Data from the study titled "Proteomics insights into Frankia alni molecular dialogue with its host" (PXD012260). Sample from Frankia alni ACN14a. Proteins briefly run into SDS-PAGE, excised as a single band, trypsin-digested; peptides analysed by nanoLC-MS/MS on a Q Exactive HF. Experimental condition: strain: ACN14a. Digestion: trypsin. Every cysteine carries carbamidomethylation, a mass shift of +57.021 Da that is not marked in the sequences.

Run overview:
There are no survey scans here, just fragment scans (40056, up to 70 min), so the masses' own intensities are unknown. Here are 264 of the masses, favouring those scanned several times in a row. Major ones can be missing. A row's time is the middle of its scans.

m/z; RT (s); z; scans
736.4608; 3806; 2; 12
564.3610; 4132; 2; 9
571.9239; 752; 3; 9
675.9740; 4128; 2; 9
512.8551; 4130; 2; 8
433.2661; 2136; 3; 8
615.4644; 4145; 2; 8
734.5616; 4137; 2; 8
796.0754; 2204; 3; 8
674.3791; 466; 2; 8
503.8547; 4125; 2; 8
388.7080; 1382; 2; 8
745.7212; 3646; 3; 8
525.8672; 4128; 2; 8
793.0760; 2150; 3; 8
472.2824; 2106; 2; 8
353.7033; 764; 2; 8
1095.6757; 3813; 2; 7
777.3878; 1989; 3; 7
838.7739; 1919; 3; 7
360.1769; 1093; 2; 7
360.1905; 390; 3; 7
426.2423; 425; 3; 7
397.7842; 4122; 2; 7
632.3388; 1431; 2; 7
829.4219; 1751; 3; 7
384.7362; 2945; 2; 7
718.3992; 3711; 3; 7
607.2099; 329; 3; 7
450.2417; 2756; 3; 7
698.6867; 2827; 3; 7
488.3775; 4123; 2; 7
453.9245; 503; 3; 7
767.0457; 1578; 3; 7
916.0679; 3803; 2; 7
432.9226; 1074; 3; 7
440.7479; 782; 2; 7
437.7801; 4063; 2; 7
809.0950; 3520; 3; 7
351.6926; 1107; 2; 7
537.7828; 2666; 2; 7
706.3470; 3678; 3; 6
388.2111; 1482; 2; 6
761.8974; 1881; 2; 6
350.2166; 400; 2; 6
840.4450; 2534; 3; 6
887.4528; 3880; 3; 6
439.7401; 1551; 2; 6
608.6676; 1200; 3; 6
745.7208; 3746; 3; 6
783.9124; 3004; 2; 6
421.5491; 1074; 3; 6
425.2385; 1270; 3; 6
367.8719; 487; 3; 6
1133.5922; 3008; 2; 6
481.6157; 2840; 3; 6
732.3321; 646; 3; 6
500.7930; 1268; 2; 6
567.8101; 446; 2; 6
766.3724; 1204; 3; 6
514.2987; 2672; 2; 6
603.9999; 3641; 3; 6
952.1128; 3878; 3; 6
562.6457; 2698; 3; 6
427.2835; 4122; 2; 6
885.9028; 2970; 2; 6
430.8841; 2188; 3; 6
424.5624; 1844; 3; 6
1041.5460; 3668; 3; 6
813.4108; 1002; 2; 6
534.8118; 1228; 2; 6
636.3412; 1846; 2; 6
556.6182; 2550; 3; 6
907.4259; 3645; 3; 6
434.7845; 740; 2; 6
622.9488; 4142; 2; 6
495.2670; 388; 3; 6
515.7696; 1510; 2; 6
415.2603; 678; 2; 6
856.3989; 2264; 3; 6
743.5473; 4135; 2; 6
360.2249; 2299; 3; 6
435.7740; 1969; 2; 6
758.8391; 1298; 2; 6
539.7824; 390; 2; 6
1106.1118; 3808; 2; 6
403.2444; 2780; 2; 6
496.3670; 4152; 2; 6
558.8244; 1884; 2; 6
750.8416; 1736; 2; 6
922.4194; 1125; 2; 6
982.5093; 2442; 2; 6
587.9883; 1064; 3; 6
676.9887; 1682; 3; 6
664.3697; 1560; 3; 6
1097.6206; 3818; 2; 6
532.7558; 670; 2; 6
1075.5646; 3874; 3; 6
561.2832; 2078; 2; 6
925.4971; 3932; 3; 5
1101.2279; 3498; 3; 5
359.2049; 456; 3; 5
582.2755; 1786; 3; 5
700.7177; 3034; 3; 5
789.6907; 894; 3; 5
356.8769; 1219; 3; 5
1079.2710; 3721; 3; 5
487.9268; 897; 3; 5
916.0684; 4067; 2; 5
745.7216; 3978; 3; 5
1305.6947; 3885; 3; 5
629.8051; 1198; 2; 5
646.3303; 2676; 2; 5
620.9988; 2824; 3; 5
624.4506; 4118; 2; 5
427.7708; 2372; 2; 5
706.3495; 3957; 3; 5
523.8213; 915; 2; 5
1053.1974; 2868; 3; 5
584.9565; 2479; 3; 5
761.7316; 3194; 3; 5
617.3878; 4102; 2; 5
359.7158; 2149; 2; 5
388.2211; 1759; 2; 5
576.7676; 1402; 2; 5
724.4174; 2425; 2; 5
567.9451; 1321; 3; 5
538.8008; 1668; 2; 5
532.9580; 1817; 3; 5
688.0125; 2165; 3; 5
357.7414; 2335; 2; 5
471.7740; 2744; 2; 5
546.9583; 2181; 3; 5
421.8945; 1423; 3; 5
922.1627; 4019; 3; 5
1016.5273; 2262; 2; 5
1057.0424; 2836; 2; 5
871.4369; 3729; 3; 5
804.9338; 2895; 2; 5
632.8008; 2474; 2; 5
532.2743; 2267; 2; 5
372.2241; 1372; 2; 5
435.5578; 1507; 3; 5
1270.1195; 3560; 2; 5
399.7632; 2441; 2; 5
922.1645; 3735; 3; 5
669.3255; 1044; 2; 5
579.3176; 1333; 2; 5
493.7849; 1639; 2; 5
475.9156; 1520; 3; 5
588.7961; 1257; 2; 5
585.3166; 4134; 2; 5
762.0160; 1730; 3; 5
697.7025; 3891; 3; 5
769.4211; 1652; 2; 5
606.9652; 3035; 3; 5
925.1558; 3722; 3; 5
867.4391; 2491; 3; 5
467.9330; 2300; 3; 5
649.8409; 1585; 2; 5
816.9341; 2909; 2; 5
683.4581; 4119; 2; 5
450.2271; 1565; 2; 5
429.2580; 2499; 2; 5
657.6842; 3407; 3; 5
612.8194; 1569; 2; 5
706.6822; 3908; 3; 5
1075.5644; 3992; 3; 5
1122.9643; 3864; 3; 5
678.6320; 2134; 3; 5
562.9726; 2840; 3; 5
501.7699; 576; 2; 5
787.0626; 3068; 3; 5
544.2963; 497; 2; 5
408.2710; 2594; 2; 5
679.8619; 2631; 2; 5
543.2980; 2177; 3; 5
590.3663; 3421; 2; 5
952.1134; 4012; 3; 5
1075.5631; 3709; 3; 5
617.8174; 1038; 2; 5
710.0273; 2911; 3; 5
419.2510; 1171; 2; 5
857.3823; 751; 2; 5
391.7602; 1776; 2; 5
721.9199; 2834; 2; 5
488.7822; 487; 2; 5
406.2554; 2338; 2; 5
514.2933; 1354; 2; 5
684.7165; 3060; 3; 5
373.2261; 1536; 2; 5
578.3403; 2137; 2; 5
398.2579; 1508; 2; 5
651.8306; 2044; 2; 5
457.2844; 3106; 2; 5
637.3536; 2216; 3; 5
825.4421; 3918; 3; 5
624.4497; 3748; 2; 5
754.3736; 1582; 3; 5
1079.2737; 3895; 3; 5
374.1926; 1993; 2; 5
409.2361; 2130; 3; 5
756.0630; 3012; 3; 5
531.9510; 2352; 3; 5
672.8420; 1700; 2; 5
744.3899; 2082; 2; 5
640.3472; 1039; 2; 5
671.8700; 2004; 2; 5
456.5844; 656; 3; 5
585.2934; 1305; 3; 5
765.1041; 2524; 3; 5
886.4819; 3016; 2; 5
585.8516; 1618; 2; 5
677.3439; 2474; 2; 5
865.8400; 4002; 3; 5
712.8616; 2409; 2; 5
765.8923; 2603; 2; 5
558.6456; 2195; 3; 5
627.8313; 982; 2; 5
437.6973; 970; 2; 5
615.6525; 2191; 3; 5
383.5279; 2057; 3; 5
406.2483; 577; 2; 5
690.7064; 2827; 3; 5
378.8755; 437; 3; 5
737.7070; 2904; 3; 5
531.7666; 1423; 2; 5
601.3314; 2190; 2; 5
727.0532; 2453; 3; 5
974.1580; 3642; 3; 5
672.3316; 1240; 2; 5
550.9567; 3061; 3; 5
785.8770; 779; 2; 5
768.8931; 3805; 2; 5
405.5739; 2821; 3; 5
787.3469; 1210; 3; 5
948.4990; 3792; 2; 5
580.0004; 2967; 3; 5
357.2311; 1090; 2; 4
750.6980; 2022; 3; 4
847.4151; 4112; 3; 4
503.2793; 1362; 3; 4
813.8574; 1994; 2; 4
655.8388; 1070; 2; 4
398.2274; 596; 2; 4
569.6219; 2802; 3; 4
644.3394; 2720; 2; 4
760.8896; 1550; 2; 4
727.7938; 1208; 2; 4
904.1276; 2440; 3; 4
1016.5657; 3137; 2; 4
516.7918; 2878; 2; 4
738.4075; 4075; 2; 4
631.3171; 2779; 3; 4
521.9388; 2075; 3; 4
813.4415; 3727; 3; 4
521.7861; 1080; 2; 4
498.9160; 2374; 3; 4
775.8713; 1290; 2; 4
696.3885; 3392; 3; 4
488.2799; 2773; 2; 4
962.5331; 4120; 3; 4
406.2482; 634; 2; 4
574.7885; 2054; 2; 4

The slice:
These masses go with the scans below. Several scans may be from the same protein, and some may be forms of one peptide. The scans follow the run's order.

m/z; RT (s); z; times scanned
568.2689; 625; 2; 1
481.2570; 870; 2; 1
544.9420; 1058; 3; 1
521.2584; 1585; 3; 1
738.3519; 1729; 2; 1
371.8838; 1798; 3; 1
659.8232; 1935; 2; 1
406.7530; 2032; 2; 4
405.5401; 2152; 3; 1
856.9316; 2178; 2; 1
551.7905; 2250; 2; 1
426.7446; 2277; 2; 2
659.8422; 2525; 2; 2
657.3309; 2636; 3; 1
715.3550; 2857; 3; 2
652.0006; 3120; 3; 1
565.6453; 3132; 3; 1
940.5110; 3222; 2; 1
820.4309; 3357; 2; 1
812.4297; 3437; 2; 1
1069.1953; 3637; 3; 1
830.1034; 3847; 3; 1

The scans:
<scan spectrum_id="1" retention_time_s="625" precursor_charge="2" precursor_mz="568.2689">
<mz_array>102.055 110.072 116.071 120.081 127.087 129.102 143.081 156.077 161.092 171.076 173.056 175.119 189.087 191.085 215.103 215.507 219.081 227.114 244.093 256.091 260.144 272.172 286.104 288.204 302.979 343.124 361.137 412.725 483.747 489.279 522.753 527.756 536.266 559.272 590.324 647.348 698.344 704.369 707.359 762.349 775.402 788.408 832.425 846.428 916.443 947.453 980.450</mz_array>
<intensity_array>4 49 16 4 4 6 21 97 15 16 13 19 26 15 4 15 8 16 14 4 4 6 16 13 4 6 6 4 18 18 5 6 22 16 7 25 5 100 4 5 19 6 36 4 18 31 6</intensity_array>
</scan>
Peak identities: 704.369 = y8+; 832.425 = y10+; 947.453 = y11+; 189.087 = b2+; 647.348 = y7+; 175.119 = y1+; 775.402 = y9+; 489.279 = y5+; 171.076 = b2-H2O+; 559.272 = parent-H2O++; 286.104 = b3-H2O+; 161.092 = a2+; 244.093 = int(DGA); 173.056 = int(DG); 590.324 = y6+; 361.137 = b4+; 343.124 = b4-H2O+
Putative IDs:
- STDGAGGTGASVR - 0.99
From: Zinc protease (FRAAL5752, Q0RDT2)

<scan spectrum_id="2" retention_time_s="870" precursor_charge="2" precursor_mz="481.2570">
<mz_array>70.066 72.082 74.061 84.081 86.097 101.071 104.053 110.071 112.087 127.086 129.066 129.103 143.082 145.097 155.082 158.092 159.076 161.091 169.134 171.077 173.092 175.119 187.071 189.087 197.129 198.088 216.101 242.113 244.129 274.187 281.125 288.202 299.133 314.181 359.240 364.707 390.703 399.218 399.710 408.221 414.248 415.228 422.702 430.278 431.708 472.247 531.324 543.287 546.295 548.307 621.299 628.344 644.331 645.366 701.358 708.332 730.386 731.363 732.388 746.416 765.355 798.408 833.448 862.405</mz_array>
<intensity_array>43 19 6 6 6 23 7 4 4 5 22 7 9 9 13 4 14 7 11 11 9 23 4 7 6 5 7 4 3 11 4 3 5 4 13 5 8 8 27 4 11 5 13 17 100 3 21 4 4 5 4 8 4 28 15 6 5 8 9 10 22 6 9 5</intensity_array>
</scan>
Peak identities: 645.366 = y6+; 175.119 = y1+; 101.071 = a2+; 129.066 = b2+; 531.324 = y5+; 430.278 = y4+; 359.240 = y3+; 746.416 = y7+; 833.448 = y8+; 628.344 = y6-NH3+; 216.101 = b3+; 86.097 = immonium L/I; 74.061 = immonium T; 198.088 = b3-H2O+; 299.133 = b4-H2O+; 364.707 = y7-H2O++; 112.087 = immonium R-NH3; 408.221 = y8-H2O++; 314.181 = y6-H2O++; 158.092 = y1-NH3+; 244.129 = int(TAA); 472.247 = parent-H2O++; 288.202 = y2+
Putative IDs:
- GASTNTAALR - 0.99
From: NADPH-dependent FMN reductase (FRAAL5564, Q0REB3)
Probable co-eluting peptide: VPGSAM(ox)EVR (2+), giving 197.129 = b2+; 274.187 = y2+; 621.299 = y5+; 708.332 = y6+; 765.355 = y7+; 862.405 = y8+

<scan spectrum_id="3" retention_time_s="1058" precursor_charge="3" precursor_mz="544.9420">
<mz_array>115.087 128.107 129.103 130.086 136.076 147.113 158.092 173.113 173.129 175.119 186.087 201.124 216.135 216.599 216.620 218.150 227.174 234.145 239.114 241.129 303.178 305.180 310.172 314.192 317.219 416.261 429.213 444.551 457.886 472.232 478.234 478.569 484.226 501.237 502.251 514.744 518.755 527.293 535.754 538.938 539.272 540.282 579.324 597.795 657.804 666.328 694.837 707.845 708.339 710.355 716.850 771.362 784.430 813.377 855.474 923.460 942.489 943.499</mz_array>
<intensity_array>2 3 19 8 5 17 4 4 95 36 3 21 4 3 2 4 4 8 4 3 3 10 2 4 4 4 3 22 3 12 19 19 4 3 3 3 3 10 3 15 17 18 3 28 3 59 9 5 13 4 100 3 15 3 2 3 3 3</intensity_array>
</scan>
Peak identities: 716.850 = y11++; 173.129 = a2+; 666.328 = y10++; 175.119 = y1+; 597.795 = y9++; 444.551 = y10+++; 201.124 = b2+; 478.569 = y11+++ isotope; 478.234 = y11+++; 540.282 = y8++; 539.272 = parent-NH3+++; 538.938 = parent-H2O+++; 708.339 = y11-NH3++; 136.076 = immonium Y; 707.845 = y11-H2O++; 416.261 = y3+; 710.355 = b6+; 239.114 = int(TH); 158.092 = y1-NH3+; 484.226 = b8++; 579.324 = y4+; 657.804 = y10-NH3++; 923.460 = y7+; 303.178 = y2+
Putative IDs:
- SLTHDRQESYLQR - 0.99
From: Transcriptional regulator (FRAAL0187, Q0RU79)

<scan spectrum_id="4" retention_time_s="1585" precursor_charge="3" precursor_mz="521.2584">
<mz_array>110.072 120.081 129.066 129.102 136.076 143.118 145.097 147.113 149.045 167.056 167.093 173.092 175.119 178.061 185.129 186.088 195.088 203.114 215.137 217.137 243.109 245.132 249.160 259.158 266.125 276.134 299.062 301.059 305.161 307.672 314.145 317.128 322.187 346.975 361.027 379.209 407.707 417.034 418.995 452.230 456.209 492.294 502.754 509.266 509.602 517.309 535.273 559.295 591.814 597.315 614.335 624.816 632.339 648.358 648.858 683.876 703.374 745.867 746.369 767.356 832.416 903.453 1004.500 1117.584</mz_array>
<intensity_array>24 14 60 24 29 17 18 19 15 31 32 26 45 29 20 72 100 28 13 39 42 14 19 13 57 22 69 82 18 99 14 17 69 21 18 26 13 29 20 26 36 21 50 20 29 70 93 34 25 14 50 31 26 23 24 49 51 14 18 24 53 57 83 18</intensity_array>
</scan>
Peak identities: 1004.500 = y9+; 186.088 = b3+; 517.309 = y4+; 129.066 = b2+; 903.453 = y8+; 832.416 = y7+; 703.374 = y6+; 502.754 = y9++; 243.109 = int(GGQ); 559.295 = y10++; 624.816 = y11++; 452.230 = y8++; 632.339 = y5+; 129.102 = y1-H2O+; 147.113 = y1+; 1117.584 = y10+; 746.369 = y14++ isotope; 317.128 = int(GQM); 745.867 = y14++; 314.145 = b4+; 259.158 = y4++; 407.707 = y7-H2O++
Putative IDs:
- AGGQMLTAEADVRDK - 0.99
From: Short chain dehydrogenase (FRAAL3551, Q0RJW6)
Probable co-eluting peptide: GHALLPGVSDPERGR (3+), giving 175.119 = y1+; 195.088 = b2+; 266.125 = b3+; 379.209 = b4+; 492.294 = b5+; 614.335 = y5+

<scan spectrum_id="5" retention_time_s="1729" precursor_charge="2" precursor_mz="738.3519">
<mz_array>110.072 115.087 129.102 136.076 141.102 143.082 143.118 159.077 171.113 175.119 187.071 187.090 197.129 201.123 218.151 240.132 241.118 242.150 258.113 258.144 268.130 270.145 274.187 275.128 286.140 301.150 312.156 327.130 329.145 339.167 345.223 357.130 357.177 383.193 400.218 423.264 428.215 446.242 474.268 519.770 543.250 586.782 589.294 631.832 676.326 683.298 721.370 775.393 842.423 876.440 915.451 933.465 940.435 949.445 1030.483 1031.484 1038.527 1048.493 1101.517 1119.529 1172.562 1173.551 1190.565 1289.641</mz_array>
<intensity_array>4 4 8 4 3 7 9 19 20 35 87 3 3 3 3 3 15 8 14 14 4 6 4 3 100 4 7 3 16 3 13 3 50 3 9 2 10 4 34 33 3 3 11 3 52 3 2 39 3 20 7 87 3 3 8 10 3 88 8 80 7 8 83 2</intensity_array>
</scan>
Peak identities: 286.140 = b3+; 1048.493 = y10+; 187.071 = b2+; 933.465 = y9+; 1190.565 = y12+; 1119.529 = y11+; 676.326 = y6+; 357.177 = b4+; 775.393 = y7+; 175.119 = y1+; 474.268 = y4+; 171.113 = int(AV); 876.440 = y8+; 159.077 = a2+; 258.144 = a3+; 345.223 = y3+; 589.294 = y5+; 428.215 = b5+; 1031.484 = y10-H2O+ isotope; 143.118 = int(AV-CO); 400.218 = a5+; 1101.517 = y11-H2O+; 1030.483 = y10-H2O+; 242.150 = int(AVA); 1172.562 = y12-H2O+; 915.451 = y9-H2O+; 143.082 = int(AA); 268.130 = b3-H2O+; 274.187 = y2+; 115.087 = int(AA-CO); 339.167 = b4-H2O+; 683.298 = b8-H2O+; 586.782 = y12-H2O++; 201.123 = int(TV); 1289.641 = y13+
Putative IDs:
- DAVAADGTVSDEAVR - 0.99
From: NADPH-dependent FMN reductase (FRAAL5564, Q0REB3)

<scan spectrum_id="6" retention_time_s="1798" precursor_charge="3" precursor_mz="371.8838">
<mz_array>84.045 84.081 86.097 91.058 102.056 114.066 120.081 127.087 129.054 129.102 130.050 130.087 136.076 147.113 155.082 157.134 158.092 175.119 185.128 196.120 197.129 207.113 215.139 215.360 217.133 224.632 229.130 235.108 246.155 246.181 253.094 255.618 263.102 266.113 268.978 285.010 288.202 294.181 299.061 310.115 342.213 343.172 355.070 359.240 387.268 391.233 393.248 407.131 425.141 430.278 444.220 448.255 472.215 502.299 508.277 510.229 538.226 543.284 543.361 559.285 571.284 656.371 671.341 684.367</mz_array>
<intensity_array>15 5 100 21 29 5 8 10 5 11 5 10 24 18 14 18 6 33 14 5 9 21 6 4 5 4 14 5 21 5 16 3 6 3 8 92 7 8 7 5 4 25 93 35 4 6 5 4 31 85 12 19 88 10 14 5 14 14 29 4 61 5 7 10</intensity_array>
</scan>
Peak identities: 86.097 = immonium L/I; 472.215 = b4+; 430.278 = y4+; 571.284 = b5+; 359.240 = y3+; 175.119 = y1+; 102.056 = immonium E; 543.361 = y5+; 343.172 = b3+; 246.155 = y2+; 157.134 = int(LA-CO); 84.045 = immonium E-H2O; 543.284 = a5+; 229.130 = y2-NH3+; 185.128 = int(LA); 444.220 = a4+; 684.367 = b6+; 158.092 = y1-NH3+; 656.371 = a6+; 342.213 = y3-NH3+
Putative IDs:
- RADEVLAIAR - 0.99
From: Zinc protease (FRAAL5752, Q0RDT2)

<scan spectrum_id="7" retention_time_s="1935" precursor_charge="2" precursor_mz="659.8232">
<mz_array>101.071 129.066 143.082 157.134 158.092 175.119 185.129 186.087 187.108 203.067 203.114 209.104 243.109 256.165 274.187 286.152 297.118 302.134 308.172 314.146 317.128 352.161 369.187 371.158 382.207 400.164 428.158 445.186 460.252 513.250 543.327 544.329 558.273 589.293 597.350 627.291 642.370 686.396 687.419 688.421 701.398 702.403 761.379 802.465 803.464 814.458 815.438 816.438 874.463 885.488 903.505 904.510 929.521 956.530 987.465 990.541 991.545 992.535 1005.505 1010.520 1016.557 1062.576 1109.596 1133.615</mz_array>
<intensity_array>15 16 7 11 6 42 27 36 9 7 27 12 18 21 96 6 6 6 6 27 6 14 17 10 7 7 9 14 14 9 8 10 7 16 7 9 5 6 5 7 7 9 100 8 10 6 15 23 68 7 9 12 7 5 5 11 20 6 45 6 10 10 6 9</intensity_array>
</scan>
Relative to scan 4, this peptide measures about 243.12 Da lighter. Shared peaks include that scan's b2+, b3+ and b4+. Shifted by that mass: that scan's y4+ to 274.187 (y2+ here), y6+ to 460.252 (y4+ here), y7+ to 589.293 (y5+ here), y9+ to 761.379 (y7+ here), y10+ to 874.463 (y8+ here).
Peak identities: 761.379 = y7+; 274.187 = y2+; 874.463 = y8+; 1005.505 = y9+; 175.119 = y1+; 186.087 = b3+; 314.146 = b4+; 243.109 = int(GGQ); 589.293 = y5+; 129.066 = b2+; 101.071 = a2+; 445.186 = b5+; 460.252 = y4+; 428.158 = b5-NH3+; 558.273 = b6+; 286.152 = a4+; 158.092 = a3+; 297.118 = b4-NH3+; 302.134 = int(TAE); 317.128 = int(GQM)
Putative IDs:
- AGGQMLTAEADVR - 0.99
From: Short chain dehydrogenase (FRAAL3551, Q0RJW6)

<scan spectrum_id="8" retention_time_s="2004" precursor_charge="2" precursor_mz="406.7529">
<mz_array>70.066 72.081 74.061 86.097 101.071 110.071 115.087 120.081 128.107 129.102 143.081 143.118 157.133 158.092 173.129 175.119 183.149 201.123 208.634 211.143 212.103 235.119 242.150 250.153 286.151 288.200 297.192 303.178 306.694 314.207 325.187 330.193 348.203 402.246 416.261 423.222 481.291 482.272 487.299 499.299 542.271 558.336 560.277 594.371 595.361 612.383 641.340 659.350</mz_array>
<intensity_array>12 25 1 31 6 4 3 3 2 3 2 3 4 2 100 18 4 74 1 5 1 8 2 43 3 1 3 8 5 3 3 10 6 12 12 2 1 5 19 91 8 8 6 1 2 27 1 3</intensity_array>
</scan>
Peak identities: 173.129 = a2+; 499.299 = y5+; 201.123 = b2+; 250.153 = y5++; 86.097 = immonium L/I; 612.383 = y6+; 72.081 = immonium V; 175.119 = y1+; 70.066 = immonium P; 402.246 = y4+; 482.272 = y5-NH3+; 306.694 = y6++; 211.143 = int(LP); 183.149 = int(LP-CO); 314.207 = b3+; 325.187 = int(LPGG); 158.092 = y1-NH3+; 595.361 = y6-NH3+; 74.061 = a1+; 212.103 = int(PGG); 288.200 = y2+
Putative IDs:
- TVLPGGLR - 0.99
From: Zinc protease (FRAAL5752, Q0RDT2)
Probable co-eluting peptide: HPLPDVAALQR (3+), giving 235.119 = b2+; 303.178 = y2+; 348.203 = b3+; 416.261 = y3+; 487.299 = y4+; 558.336 = y5+; 659.350 = b6+

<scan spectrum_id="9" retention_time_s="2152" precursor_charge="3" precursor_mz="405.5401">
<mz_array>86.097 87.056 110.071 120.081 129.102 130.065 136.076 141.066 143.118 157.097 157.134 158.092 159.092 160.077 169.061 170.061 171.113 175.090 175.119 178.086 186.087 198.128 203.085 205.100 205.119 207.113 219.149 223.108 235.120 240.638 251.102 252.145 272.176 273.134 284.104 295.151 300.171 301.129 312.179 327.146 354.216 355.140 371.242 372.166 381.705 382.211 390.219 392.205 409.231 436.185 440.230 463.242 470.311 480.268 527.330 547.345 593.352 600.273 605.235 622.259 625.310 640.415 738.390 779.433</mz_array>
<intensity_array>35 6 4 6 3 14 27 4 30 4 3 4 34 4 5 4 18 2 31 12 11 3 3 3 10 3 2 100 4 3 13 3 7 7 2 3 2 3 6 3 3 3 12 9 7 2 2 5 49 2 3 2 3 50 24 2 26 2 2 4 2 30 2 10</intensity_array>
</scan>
Peak identities: 223.108 = a2+; 480.268 = y4+; 409.231 = y3+; 86.097 = immonium L/I; 159.092 = immonium W; 175.119 = y1+; 136.076 = immonium Y; 593.352 = y5+; 251.102 = b2+; 186.087 = int(AN); 779.433 = y6+; 205.119 = y3++; 372.166 = int(ANW); 273.134 = int(NW-CO); 272.176 = int(WL-CO); 381.705 = y6-NH3++; 87.056 = immonium N; 312.179 = y2+; 392.205 = y3-NH3+; 110.071 = immonium H; 235.120 = int(PH); 158.092 = y1-NH3+; 622.259 = b5+; 295.151 = y2-NH3+; 240.638 = y4++; 301.129 = int(NW); 390.219 = y6++; 463.242 = y4-NH3+; 300.171 = int(WL); 605.235 = b5-NH3+; 436.185 = b4+
Putative IDs:
- SYANWLAPHR - 0.99
From: Short chain dehydrogenase (FRAAL3551, Q0RJW6)
Probable co-eluting peptide: AVLGVPVR (2+), giving 171.113 = b2+; 371.242 = y3+; 470.311 = y4+; 527.330 = y5+; 640.415 = y6+

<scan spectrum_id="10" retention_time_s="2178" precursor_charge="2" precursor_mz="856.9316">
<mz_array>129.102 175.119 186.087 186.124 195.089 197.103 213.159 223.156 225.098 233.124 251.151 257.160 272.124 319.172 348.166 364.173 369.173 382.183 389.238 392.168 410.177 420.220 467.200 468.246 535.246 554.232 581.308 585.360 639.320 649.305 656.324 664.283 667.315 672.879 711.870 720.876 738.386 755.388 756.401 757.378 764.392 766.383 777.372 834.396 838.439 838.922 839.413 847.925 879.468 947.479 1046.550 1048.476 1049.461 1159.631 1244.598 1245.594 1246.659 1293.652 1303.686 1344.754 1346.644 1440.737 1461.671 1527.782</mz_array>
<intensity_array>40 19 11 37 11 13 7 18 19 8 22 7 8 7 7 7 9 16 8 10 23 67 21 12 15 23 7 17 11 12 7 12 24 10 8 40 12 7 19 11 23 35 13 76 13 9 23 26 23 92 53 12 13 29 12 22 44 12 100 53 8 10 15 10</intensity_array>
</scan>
Peak identities: 1303.686 = y13+; 947.479 = y9+; 834.396 = y8+; 420.220 = y4+; 1046.550 = y10+; 1246.659 = y12+; 720.876 = y14++; 766.383 = b8+; 1159.631 = y11+; 847.925 = parent-H2O++; 667.315 = b7+; 554.232 = b6+; 764.392 = y15++; 410.177 = b4+; 879.468 = b9+; 467.200 = b5+; 175.119 = y1+; 225.098 = int(SH); 382.183 = a4+; 535.246 = y5+; 197.103 = int(SH-CO); 777.372 = y7+; 649.305 = b7-H2O+; 664.283 = y6+; 738.386 = a8+; 1293.652 = b13+; 639.320 = a7+; 186.087 = b2+; 195.089 = int(HG); 392.168 = b4-H2O+; 1440.737 = y14+; 1527.782 = y15+; 711.870 = y14-H2O++; 319.172 = y3+; 755.388 = y15-H2O++; 213.159 = int(LV)
Putative IDs:
- GQSHGSLVLGLEDTGSR - 0.99
From: Zinc protease (FRAAL5752, Q0RDT2)

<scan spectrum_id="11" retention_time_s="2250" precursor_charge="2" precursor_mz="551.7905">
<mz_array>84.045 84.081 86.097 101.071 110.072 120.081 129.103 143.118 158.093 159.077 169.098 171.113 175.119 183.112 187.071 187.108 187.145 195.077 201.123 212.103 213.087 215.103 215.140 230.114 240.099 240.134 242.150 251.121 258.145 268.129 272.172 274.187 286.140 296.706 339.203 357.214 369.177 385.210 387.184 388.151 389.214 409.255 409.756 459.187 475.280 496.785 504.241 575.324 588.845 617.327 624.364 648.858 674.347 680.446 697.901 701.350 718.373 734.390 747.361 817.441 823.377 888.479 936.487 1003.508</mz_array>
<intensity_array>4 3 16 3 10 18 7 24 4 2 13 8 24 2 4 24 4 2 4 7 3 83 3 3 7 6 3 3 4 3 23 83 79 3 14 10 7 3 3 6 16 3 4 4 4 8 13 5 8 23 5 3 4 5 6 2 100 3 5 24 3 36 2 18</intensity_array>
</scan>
Peak identities: 718.373 = y6+; 274.187 = y2+; 215.103 = b2+; 286.140 = b3+; 888.479 = y8+; 187.108 = a2+; 817.441 = y7+; 175.119 = y1+; 143.118 = int(AV-CO); 617.327 = y5+; 1003.508 = y9+; 86.097 = immonium L/I; 389.214 = y3+; 504.241 = y4+; 357.214 = a4+; 171.113 = int(AV); 201.123 = int(VT); 187.071 = int(DA); 258.145 = a3+; 187.145 = int(TL-CO); 158.093 = y1-NH3+; 385.210 = b4+; 387.184 = int(DAVT); 268.129 = b3-H2O+; 215.140 = int(TL); 183.112 = int(VT-H2O); 159.077 = int(DA-CO); 701.350 = y6-NH3+
Putative IDs:
- VDAVTLDDVR - 0.99
From: Zinc protease (FRAAL5752, Q0RDT2)

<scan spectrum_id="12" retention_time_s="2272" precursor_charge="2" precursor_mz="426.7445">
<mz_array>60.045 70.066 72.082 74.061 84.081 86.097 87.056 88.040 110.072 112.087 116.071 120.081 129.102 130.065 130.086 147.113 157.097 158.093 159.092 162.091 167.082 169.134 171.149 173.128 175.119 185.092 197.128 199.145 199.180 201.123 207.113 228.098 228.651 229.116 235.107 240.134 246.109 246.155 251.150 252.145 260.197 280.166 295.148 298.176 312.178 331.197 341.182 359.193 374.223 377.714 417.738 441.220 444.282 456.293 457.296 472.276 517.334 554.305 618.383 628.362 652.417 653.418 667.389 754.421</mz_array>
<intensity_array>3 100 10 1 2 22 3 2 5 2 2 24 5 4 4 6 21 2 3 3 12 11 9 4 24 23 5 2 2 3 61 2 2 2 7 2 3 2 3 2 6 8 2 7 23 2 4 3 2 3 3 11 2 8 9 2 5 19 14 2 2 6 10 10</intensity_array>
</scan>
Peak identities: 207.113 = a2+; 120.081 = immonium F; 86.097 = immonium L/I; 618.383 = y6+; 235.107 = b2+; 147.113 = y1+; 260.197 = y2+; 517.334 = y5+; 129.102 = y1-H2O+; 130.086 = y1-NH3+; 60.045 = a1+; 246.109 = int(TGS); 417.738 = parent-H2O++; 359.193 = int(TGSL); 84.081 = immonium K-NH3; 228.098 = int(TGS-H2O); 374.223 = y7-H2O++; 74.061 = immonium T
Putative IDs:
- SFTGSLLK - 0.99
From: Short chain dehydrogenase (FRAAL3551, Q0RJW6)

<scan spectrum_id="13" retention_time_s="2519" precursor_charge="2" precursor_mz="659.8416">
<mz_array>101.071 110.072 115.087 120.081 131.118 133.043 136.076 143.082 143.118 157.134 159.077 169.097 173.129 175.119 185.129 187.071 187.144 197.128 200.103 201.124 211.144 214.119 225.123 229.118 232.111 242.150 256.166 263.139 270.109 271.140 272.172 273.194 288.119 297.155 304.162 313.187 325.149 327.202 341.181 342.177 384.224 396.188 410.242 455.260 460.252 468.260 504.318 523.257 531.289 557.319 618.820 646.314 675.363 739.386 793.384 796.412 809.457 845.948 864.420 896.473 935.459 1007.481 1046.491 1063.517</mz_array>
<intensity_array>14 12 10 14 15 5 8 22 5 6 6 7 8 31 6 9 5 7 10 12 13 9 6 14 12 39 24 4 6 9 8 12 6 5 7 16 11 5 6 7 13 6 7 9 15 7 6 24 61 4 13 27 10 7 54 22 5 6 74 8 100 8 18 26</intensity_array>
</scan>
Peak identities: 935.459 = y9+; 864.420 = y8+; 531.289 = y5+; 793.384 = y7+; 242.150 = int(LQ); 175.119 = y1+; 646.314 = y6+; 1063.517 = y10+; 523.257 = y10-H2O++; 256.166 = b3+; 143.082 = b2+; 1046.491 = y10-NH3+; 313.187 = int(ALQ); 460.252 = y4+; 120.081 = immonium F; 229.118 = int(VE); 101.071 = immonium Q; 384.224 = b4+; 201.124 = int(VE-CO); 115.087 = a2+; 200.103 = int(QA); 271.140 = int(QAA); 187.071 = int(DA); 455.260 = b5+; 304.162 = y2+; 159.077 = int(DA-CO); 185.129 = int(AL); 157.134 = int(AL-CO)
Putative IDs:
- AALQAAFDAGVER - 0.99
From: Short chain dehydrogenase (FRAAL3551, Q0RJW6)

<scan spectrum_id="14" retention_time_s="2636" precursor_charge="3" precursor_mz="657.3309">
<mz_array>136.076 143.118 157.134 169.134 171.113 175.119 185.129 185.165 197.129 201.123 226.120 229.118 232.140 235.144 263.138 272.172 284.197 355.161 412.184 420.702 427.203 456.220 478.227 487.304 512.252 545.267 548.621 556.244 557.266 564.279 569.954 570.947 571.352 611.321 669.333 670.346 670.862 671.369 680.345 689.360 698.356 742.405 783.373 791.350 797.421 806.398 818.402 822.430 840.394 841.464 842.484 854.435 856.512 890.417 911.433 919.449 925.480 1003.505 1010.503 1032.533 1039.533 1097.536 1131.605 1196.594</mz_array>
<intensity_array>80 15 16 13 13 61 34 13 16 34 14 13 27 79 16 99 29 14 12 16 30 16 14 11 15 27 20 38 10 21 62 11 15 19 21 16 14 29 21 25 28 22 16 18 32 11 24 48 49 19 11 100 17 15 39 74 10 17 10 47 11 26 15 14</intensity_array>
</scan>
Peak identities: 854.435 = y16++; 136.076 = immonium Y; 235.144 = a2+; 569.954 = y16+++; 175.119 = y1+; 840.394 = y7+; 822.430 = y16-CH4SO++; 911.433 = y8+; 556.244 = y4+; 427.203 = y3+; 1097.536 = y10+; 669.333 = y5+; 611.321 = b6-CH4SO+; 456.220 = y8++; 263.138 = b2+; 783.373 = y6+; 420.702 = y7++; 512.252 = int(PPAM(ox)V); 1196.594 = y11+; 412.184 = y7-NH3++; 1010.503 = y9+
Putative IDs:
- YVPPAM(ox)VVSVAGNLEHDR - 0.99
From: Zinc protease (FRAAL5752, Q0RDT2)

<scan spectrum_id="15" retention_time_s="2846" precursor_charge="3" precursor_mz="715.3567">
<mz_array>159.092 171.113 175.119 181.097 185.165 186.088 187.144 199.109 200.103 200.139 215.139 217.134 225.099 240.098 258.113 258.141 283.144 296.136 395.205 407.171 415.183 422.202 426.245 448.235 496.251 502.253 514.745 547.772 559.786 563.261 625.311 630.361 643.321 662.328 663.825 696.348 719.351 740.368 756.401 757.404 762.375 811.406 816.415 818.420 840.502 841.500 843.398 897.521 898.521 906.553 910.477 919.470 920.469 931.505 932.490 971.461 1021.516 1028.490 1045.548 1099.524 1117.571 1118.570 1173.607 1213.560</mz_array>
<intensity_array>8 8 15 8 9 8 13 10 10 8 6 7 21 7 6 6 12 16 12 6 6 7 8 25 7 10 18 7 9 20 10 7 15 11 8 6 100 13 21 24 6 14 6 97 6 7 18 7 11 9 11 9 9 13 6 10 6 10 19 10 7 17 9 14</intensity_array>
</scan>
Peak identities: 719.351 = y6+; 818.420 = y7+; 448.235 = y3+; 225.099 = b2+; 563.261 = y4+; 1045.548 = y9+; 514.745 = b10++; 843.398 = b8+; 296.136 = b3+; 175.119 = y1+; 643.321 = b6+; 1213.560 = b12+; 931.505 = y8+; 395.205 = b4+; 662.328 = y5+; 1028.490 = b10+; 625.311 = b6-H2O+; 971.461 = b9+; 1099.524 = b11+; 1173.607 = y11+; 171.113 = int(AV); 663.825 = b13++; 186.088 = int(QG); 496.251 = b5+; 422.202 = b8++; 696.348 = b7-H2O+
Putative IDs:
- SHAVTFAEQGANIVGVDICR - 0.99
From: Short chain dehydrogenase (FRAAL3551, Q0RJW6)

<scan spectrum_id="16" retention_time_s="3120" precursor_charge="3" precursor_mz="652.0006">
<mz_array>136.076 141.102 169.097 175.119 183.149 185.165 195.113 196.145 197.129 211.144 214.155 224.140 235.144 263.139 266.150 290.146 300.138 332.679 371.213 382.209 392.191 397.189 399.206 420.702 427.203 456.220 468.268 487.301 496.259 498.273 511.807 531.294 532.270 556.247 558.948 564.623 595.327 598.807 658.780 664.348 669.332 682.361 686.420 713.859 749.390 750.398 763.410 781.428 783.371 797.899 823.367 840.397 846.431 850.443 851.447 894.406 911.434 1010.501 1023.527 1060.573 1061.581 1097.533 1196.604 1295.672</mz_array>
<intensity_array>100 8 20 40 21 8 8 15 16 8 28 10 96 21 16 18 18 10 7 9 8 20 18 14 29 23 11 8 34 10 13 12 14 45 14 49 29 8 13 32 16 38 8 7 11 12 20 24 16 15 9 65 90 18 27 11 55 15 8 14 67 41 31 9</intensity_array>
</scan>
Against scan 14, the neutral mass is about 15.99 Da lighter. Recurring here: that scan's y6+, y7+, y7++, y8+, y8++, y9+, y10+ and y11+. Shifted by that mass, divided by the ion's charge: that scan's y16++ to 846.431, y16+++ to 564.623.
Peak identities: 136.076 = immonium Y; 235.144 = a2+; 846.431 = y16++; 840.397 = y7+; 911.434 = y8+; 564.623 = y16+++; 556.247 = y4+; 1097.533 = y10+; 175.119 = y1+; 496.259 = int(PPAMV); 1196.604 = y11+; 595.327 = int(PPAMVV); 427.203 = y3+; 456.220 = y8++; 263.139 = b2+; 397.189 = int(PPAM); 169.097 = int(PA); 290.146 = y2+; 399.206 = int(PAMV); 300.138 = int(PAM); 266.150 = int(PPA); 783.371 = y6+; 197.129 = int(VP); 669.332 = y5+; 797.899 = y15++; 1010.501 = y9+; 532.270 = y15+++; 420.702 = y7++; 894.406 = y8-NH3+; 498.273 = int(PAMVV); 823.367 = y7-NH3+; 1295.672 = y12+; 141.102 = int(PA-CO); 598.807 = y11++; 195.113 = int(PP); 392.191 = y6++; 713.859 = y13++
Putative IDs:
- YVPPAMVVSVAGNLEHDR - 0.99
From: Zinc protease (FRAAL5752, Q0RDT2)

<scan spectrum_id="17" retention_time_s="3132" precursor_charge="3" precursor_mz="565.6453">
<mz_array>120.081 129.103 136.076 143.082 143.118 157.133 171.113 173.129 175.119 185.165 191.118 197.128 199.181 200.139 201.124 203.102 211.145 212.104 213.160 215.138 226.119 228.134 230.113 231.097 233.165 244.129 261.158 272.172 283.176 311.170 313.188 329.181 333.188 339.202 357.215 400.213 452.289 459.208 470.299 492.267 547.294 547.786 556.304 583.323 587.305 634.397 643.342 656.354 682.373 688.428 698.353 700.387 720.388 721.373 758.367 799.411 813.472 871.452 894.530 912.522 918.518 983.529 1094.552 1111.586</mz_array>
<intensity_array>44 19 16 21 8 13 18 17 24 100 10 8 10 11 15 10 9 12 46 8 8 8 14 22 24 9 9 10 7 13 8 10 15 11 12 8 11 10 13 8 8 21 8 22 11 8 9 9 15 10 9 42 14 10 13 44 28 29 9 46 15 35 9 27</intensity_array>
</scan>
Peak identities: 799.411 = y7+; 983.529 = y9+; 1111.586 = y10+; 175.119 = y1+; 547.786 = y10-NH3++; 143.082 = b2+; 333.188 = y3+; 230.113 = int(GAT); 720.388 = y14++; 311.170 = int(TVQ-H2O); 212.104 = int(GAT-H2O); 329.181 = int(TVQ); 656.354 = y12++; 1094.552 = y10-NH3+; 698.353 = y6+; 547.294 = y10-H2O++; 313.188 = b4+; 400.213 = y7++; 556.304 = y10++; 492.267 = y9++
Putative IDs:
- AALGATVQAITDHLSAR - 0.99
From: NADPH-dependent FMN reductase (FRAAL5564, Q0REB3)

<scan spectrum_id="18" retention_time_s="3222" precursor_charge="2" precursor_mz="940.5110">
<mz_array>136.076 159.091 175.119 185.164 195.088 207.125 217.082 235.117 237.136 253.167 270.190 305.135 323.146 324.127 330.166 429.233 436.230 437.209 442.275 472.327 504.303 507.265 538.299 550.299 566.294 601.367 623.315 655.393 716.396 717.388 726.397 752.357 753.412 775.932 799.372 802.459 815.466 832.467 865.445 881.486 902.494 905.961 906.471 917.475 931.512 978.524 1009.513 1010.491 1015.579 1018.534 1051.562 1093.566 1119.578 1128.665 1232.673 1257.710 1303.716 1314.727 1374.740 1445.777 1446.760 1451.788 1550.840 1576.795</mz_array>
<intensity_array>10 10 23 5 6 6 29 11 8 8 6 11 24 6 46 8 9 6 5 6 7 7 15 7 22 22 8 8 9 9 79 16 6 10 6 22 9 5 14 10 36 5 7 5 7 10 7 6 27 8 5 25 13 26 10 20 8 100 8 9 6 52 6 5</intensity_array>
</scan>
Peak identities: 1314.727 = y12+; 726.397 = y13++; 1451.788 = y13+; 330.166 = b3+; 902.494 = y8+; 217.082 = b2+; 1015.579 = y9+; 1128.665 = y10+; 175.119 = y1+; 566.294 = b5+; 601.367 = y5+; 1257.710 = y11+; 752.357 = b7+; 538.299 = a5+; 865.445 = b8+; 775.932 = y14++; 978.524 = b9+; 716.396 = y6+; 815.466 = y7+; 717.388 = y13-H2O++; 623.315 = b6+; 237.136 = int(VH); 429.233 = b4+; 931.512 = parent-H2O++; 472.327 = y4+; 195.088 = int(HG); 832.467 = y15++
Putative IDs:
- SELVHGELLSVDEIIAR - 0.99
From: Zinc protease (FRAAL5752, Q0RDT2)

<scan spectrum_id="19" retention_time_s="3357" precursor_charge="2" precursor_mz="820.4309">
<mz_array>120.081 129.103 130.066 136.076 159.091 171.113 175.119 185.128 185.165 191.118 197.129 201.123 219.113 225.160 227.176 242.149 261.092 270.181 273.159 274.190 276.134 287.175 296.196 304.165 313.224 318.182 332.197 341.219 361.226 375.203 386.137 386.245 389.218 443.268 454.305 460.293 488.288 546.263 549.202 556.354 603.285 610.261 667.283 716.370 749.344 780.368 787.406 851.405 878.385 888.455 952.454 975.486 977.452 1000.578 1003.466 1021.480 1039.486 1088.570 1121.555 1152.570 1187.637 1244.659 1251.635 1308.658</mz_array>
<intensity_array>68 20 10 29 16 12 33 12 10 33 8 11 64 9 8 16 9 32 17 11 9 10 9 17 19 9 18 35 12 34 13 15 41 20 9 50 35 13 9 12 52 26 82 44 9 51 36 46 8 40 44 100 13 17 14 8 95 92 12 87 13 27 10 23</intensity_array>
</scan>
Peak identities: 975.486 = y11-CH4SO+; 1039.486 = y11+; 1088.570 = y12-CH4SO+; 1152.570 = y12+; 667.283 = y7+; 120.081 = immonium F; 219.113 = b2+; 603.285 = y7-CH4SO+; 780.368 = y8+; 460.293 = a5+; 851.405 = y9+; 716.370 = y8-CH4SO+; 952.454 = y10+; 389.218 = b4+; 888.455 = y10-CH4SO+; 787.406 = y9-CH4SO+; 488.288 = b5+; 341.219 = int(ALGV); 175.119 = y1+; 191.118 = a2+; 270.181 = int(LGV); 1244.659 = y14-CH4SO+; 610.261 = y6+; 1308.658 = y14+; 332.197 = b3+; 242.149 = int(ALG); 546.263 = y6-CH4SO+; 1187.637 = y13-CH4SO+; 361.226 = a4+; 171.113 = int(LG); 185.128 = int(AL); 201.123 = int(LS); 1251.635 = y13+; 1021.480 = y11-H2O+
Putative IDs:
- FALGVLSTALGGGM(ox)SSR - 0.99
From: Zinc protease (FRAAL5752, Q0RDT2)

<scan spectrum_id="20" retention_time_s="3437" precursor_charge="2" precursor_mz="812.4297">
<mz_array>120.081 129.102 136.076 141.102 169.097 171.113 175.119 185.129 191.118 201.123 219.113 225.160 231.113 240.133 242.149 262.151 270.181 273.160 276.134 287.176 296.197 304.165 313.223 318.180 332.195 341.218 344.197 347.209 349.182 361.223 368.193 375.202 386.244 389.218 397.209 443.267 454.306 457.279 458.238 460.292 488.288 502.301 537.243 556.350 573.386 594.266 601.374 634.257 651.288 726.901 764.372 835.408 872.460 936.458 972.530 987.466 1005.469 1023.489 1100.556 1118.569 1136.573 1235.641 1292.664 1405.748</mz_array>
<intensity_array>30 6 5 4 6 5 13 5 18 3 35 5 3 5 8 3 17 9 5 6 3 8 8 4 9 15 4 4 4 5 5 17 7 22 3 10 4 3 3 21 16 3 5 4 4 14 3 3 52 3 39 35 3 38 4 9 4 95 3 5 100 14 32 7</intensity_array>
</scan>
Relative to scan 19, the neutral mass is about 16.00 Da lighter. Shared peaks include scan 19's b2+, b3+, b4+, b5+ and y1+. Moved by the same mass: that scan's y6+ to 594.266, y7+ to 651.288, y8+ to 764.372, y9+ to 835.408, y10+ to 936.458.
Peak identities: 1136.573 = y12+; 1023.489 = y11+; 651.288 = y7+; 764.372 = y8+; 936.458 = y10+; 835.408 = y9+; 219.113 = b2+; 1292.664 = y14+; 120.081 = immonium F; 389.218 = b4+; 460.292 = a5+; 191.118 = a2+; 270.181 = int(LGV); 488.288 = b5+; 341.218 = int(ALGV); 1235.641 = y13+; 594.266 = y6+; 175.119 = y1+; 332.195 = b3+; 242.149 = int(ALG); 1405.748 = y15+; 537.243 = y5+; 185.129 = int(AL); 1118.569 = y12-H2O+; 171.113 = int(LG); 361.223 = a4+; 349.182 = y3+; 634.257 = y7-NH3+; 601.374 = b6+; 201.123 = int(LS); 262.151 = y2+
Putative IDs:
- FALGVLSTALGGGMSSR - 0.99
From: Zinc protease (FRAAL5752, Q0RDT2)

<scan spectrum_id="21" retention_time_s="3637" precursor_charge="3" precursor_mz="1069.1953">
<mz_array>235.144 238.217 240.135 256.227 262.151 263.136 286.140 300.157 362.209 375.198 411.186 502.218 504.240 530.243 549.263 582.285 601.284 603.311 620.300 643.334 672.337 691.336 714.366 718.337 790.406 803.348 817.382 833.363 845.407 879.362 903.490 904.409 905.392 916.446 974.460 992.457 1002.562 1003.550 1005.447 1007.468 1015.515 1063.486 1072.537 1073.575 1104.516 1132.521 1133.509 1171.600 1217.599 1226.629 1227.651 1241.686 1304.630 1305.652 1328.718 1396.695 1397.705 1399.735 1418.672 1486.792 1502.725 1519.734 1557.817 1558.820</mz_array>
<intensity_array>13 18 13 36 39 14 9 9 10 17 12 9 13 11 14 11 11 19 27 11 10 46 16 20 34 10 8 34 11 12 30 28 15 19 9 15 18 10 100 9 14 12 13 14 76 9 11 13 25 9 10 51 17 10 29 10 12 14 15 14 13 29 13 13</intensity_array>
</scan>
Peak identities: 1005.447 = y9+; 1104.516 = y10+; 833.363 = y7+; 1519.734 = y14+; 904.409 = y8+; 1217.599 = y11+; 718.337 = y6+; 603.311 = y5+; 916.446 = b9+; 375.198 = y3+; 1304.630 = y12+; 714.366 = b7+; 1418.672 = y13+; 1015.515 = b10+; 504.240 = y4+; 1072.537 = b11+; 1171.600 = b12+; 845.407 = b8+; 530.243 = b5+; 643.334 = b6+; 300.157 = int(DLA); 286.140 = int(VAD)
Putative IDs:
- VLDSDLAMAVGVVADMVTNSLVTADDVEAER - 0.99
From: Zinc protease (FRAAL5752, Q0RDT2)

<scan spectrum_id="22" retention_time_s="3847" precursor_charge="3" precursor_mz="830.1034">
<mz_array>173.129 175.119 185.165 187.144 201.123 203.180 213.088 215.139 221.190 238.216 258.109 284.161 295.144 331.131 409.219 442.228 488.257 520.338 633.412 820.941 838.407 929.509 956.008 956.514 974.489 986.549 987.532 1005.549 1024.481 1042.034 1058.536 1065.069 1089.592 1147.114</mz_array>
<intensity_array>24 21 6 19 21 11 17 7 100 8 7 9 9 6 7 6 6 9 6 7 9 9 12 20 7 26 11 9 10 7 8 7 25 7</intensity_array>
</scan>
Peak identities: none
Putative IDs: unassigned

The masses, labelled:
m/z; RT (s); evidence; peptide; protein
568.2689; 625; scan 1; STDGAGGTGASVR; Zinc protease (Q0RDT2)
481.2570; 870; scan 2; GASTNTAALR; NADPH-dependent FMN reductase (Q0REB3)
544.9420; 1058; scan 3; SLTHDRQESYLQR; Transcriptional regulator (Q0RU79)
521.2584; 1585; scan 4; AGGQMLTAEADVRDK; Short chain dehydrogenase (Q0RJW6)
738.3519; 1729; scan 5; DAVAADGTVSDEAVR; NADPH-dependent FMN reductase (Q0REB3)
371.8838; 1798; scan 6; RADEVLAIAR; Zinc protease (Q0RDT2)
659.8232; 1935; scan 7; AGGQMLTAEADVR; Short chain dehydrogenase (Q0RJW6)
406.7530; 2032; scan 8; TVLPGGLR; Zinc protease (Q0RDT2)
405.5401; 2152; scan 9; SYANWLAPHR; Short chain dehydrogenase (Q0RJW6)
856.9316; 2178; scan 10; GQSHGSLVLGLEDTGSR; Zinc protease (Q0RDT2)
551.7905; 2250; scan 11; VDAVTLDDVR; Zinc protease (Q0RDT2)
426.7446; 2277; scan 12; SFTGSLLK; Short chain dehydrogenase (Q0RJW6)
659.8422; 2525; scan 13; AALQAAFDAGVER; Short chain dehydrogenase (Q0RJW6)
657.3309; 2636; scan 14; YVPPAM(ox)VVSVAGNLEHDR; Zinc protease (Q0RDT2)
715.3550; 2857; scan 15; SHAVTFAEQGANIVGVDICR; Short chain dehydrogenase (Q0RJW6)
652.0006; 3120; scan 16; YVPPAMVVSVAGNLEHDR; Zinc protease (Q0RDT2)
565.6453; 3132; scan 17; AALGATVQAITDHLSAR; NADPH-dependent FMN reductase (Q0REB3)
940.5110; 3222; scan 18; SELVHGELLSVDEIIAR; Zinc protease (Q0RDT2)
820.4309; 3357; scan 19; FALGVLSTALGGGM(ox)SSR; Zinc protease (Q0RDT2)
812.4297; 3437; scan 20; FALGVLSTALGGGMSSR; Zinc protease (Q0RDT2)
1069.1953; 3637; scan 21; VLDSDLAMAVGVVADMVTNSLVTADDVEAER; Zinc protease (Q0RDT2)
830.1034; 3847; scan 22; not assigned; -

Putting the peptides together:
- Scans 1, 6, 8, 10, 11, 14, 16, 18, 19, 20 and 21: 9 peptides of Zinc protease (FRAAL5752, Q0RDT2). These scans cover residues 12-24, 54-61, 139-169, 228-245, 307-323, 361-370, 391-407 and 414-440 of its 470 residues.
- Scans 2, 5 and 17: 3 peptides of NADPH-dependent FMN reductase (FRAAL5564, Q0REB3). These scans cover residues 18-27 and 152-183 of its 193 residues.
- Scans 4, 7, 9, 12, 13 and 15: 6 peptides of Short chain dehydrogenase (FRAAL3551, Q0RJW6). These scans cover residues 13-32, 57-84, 177-186 and 251-258 of its 267 residues.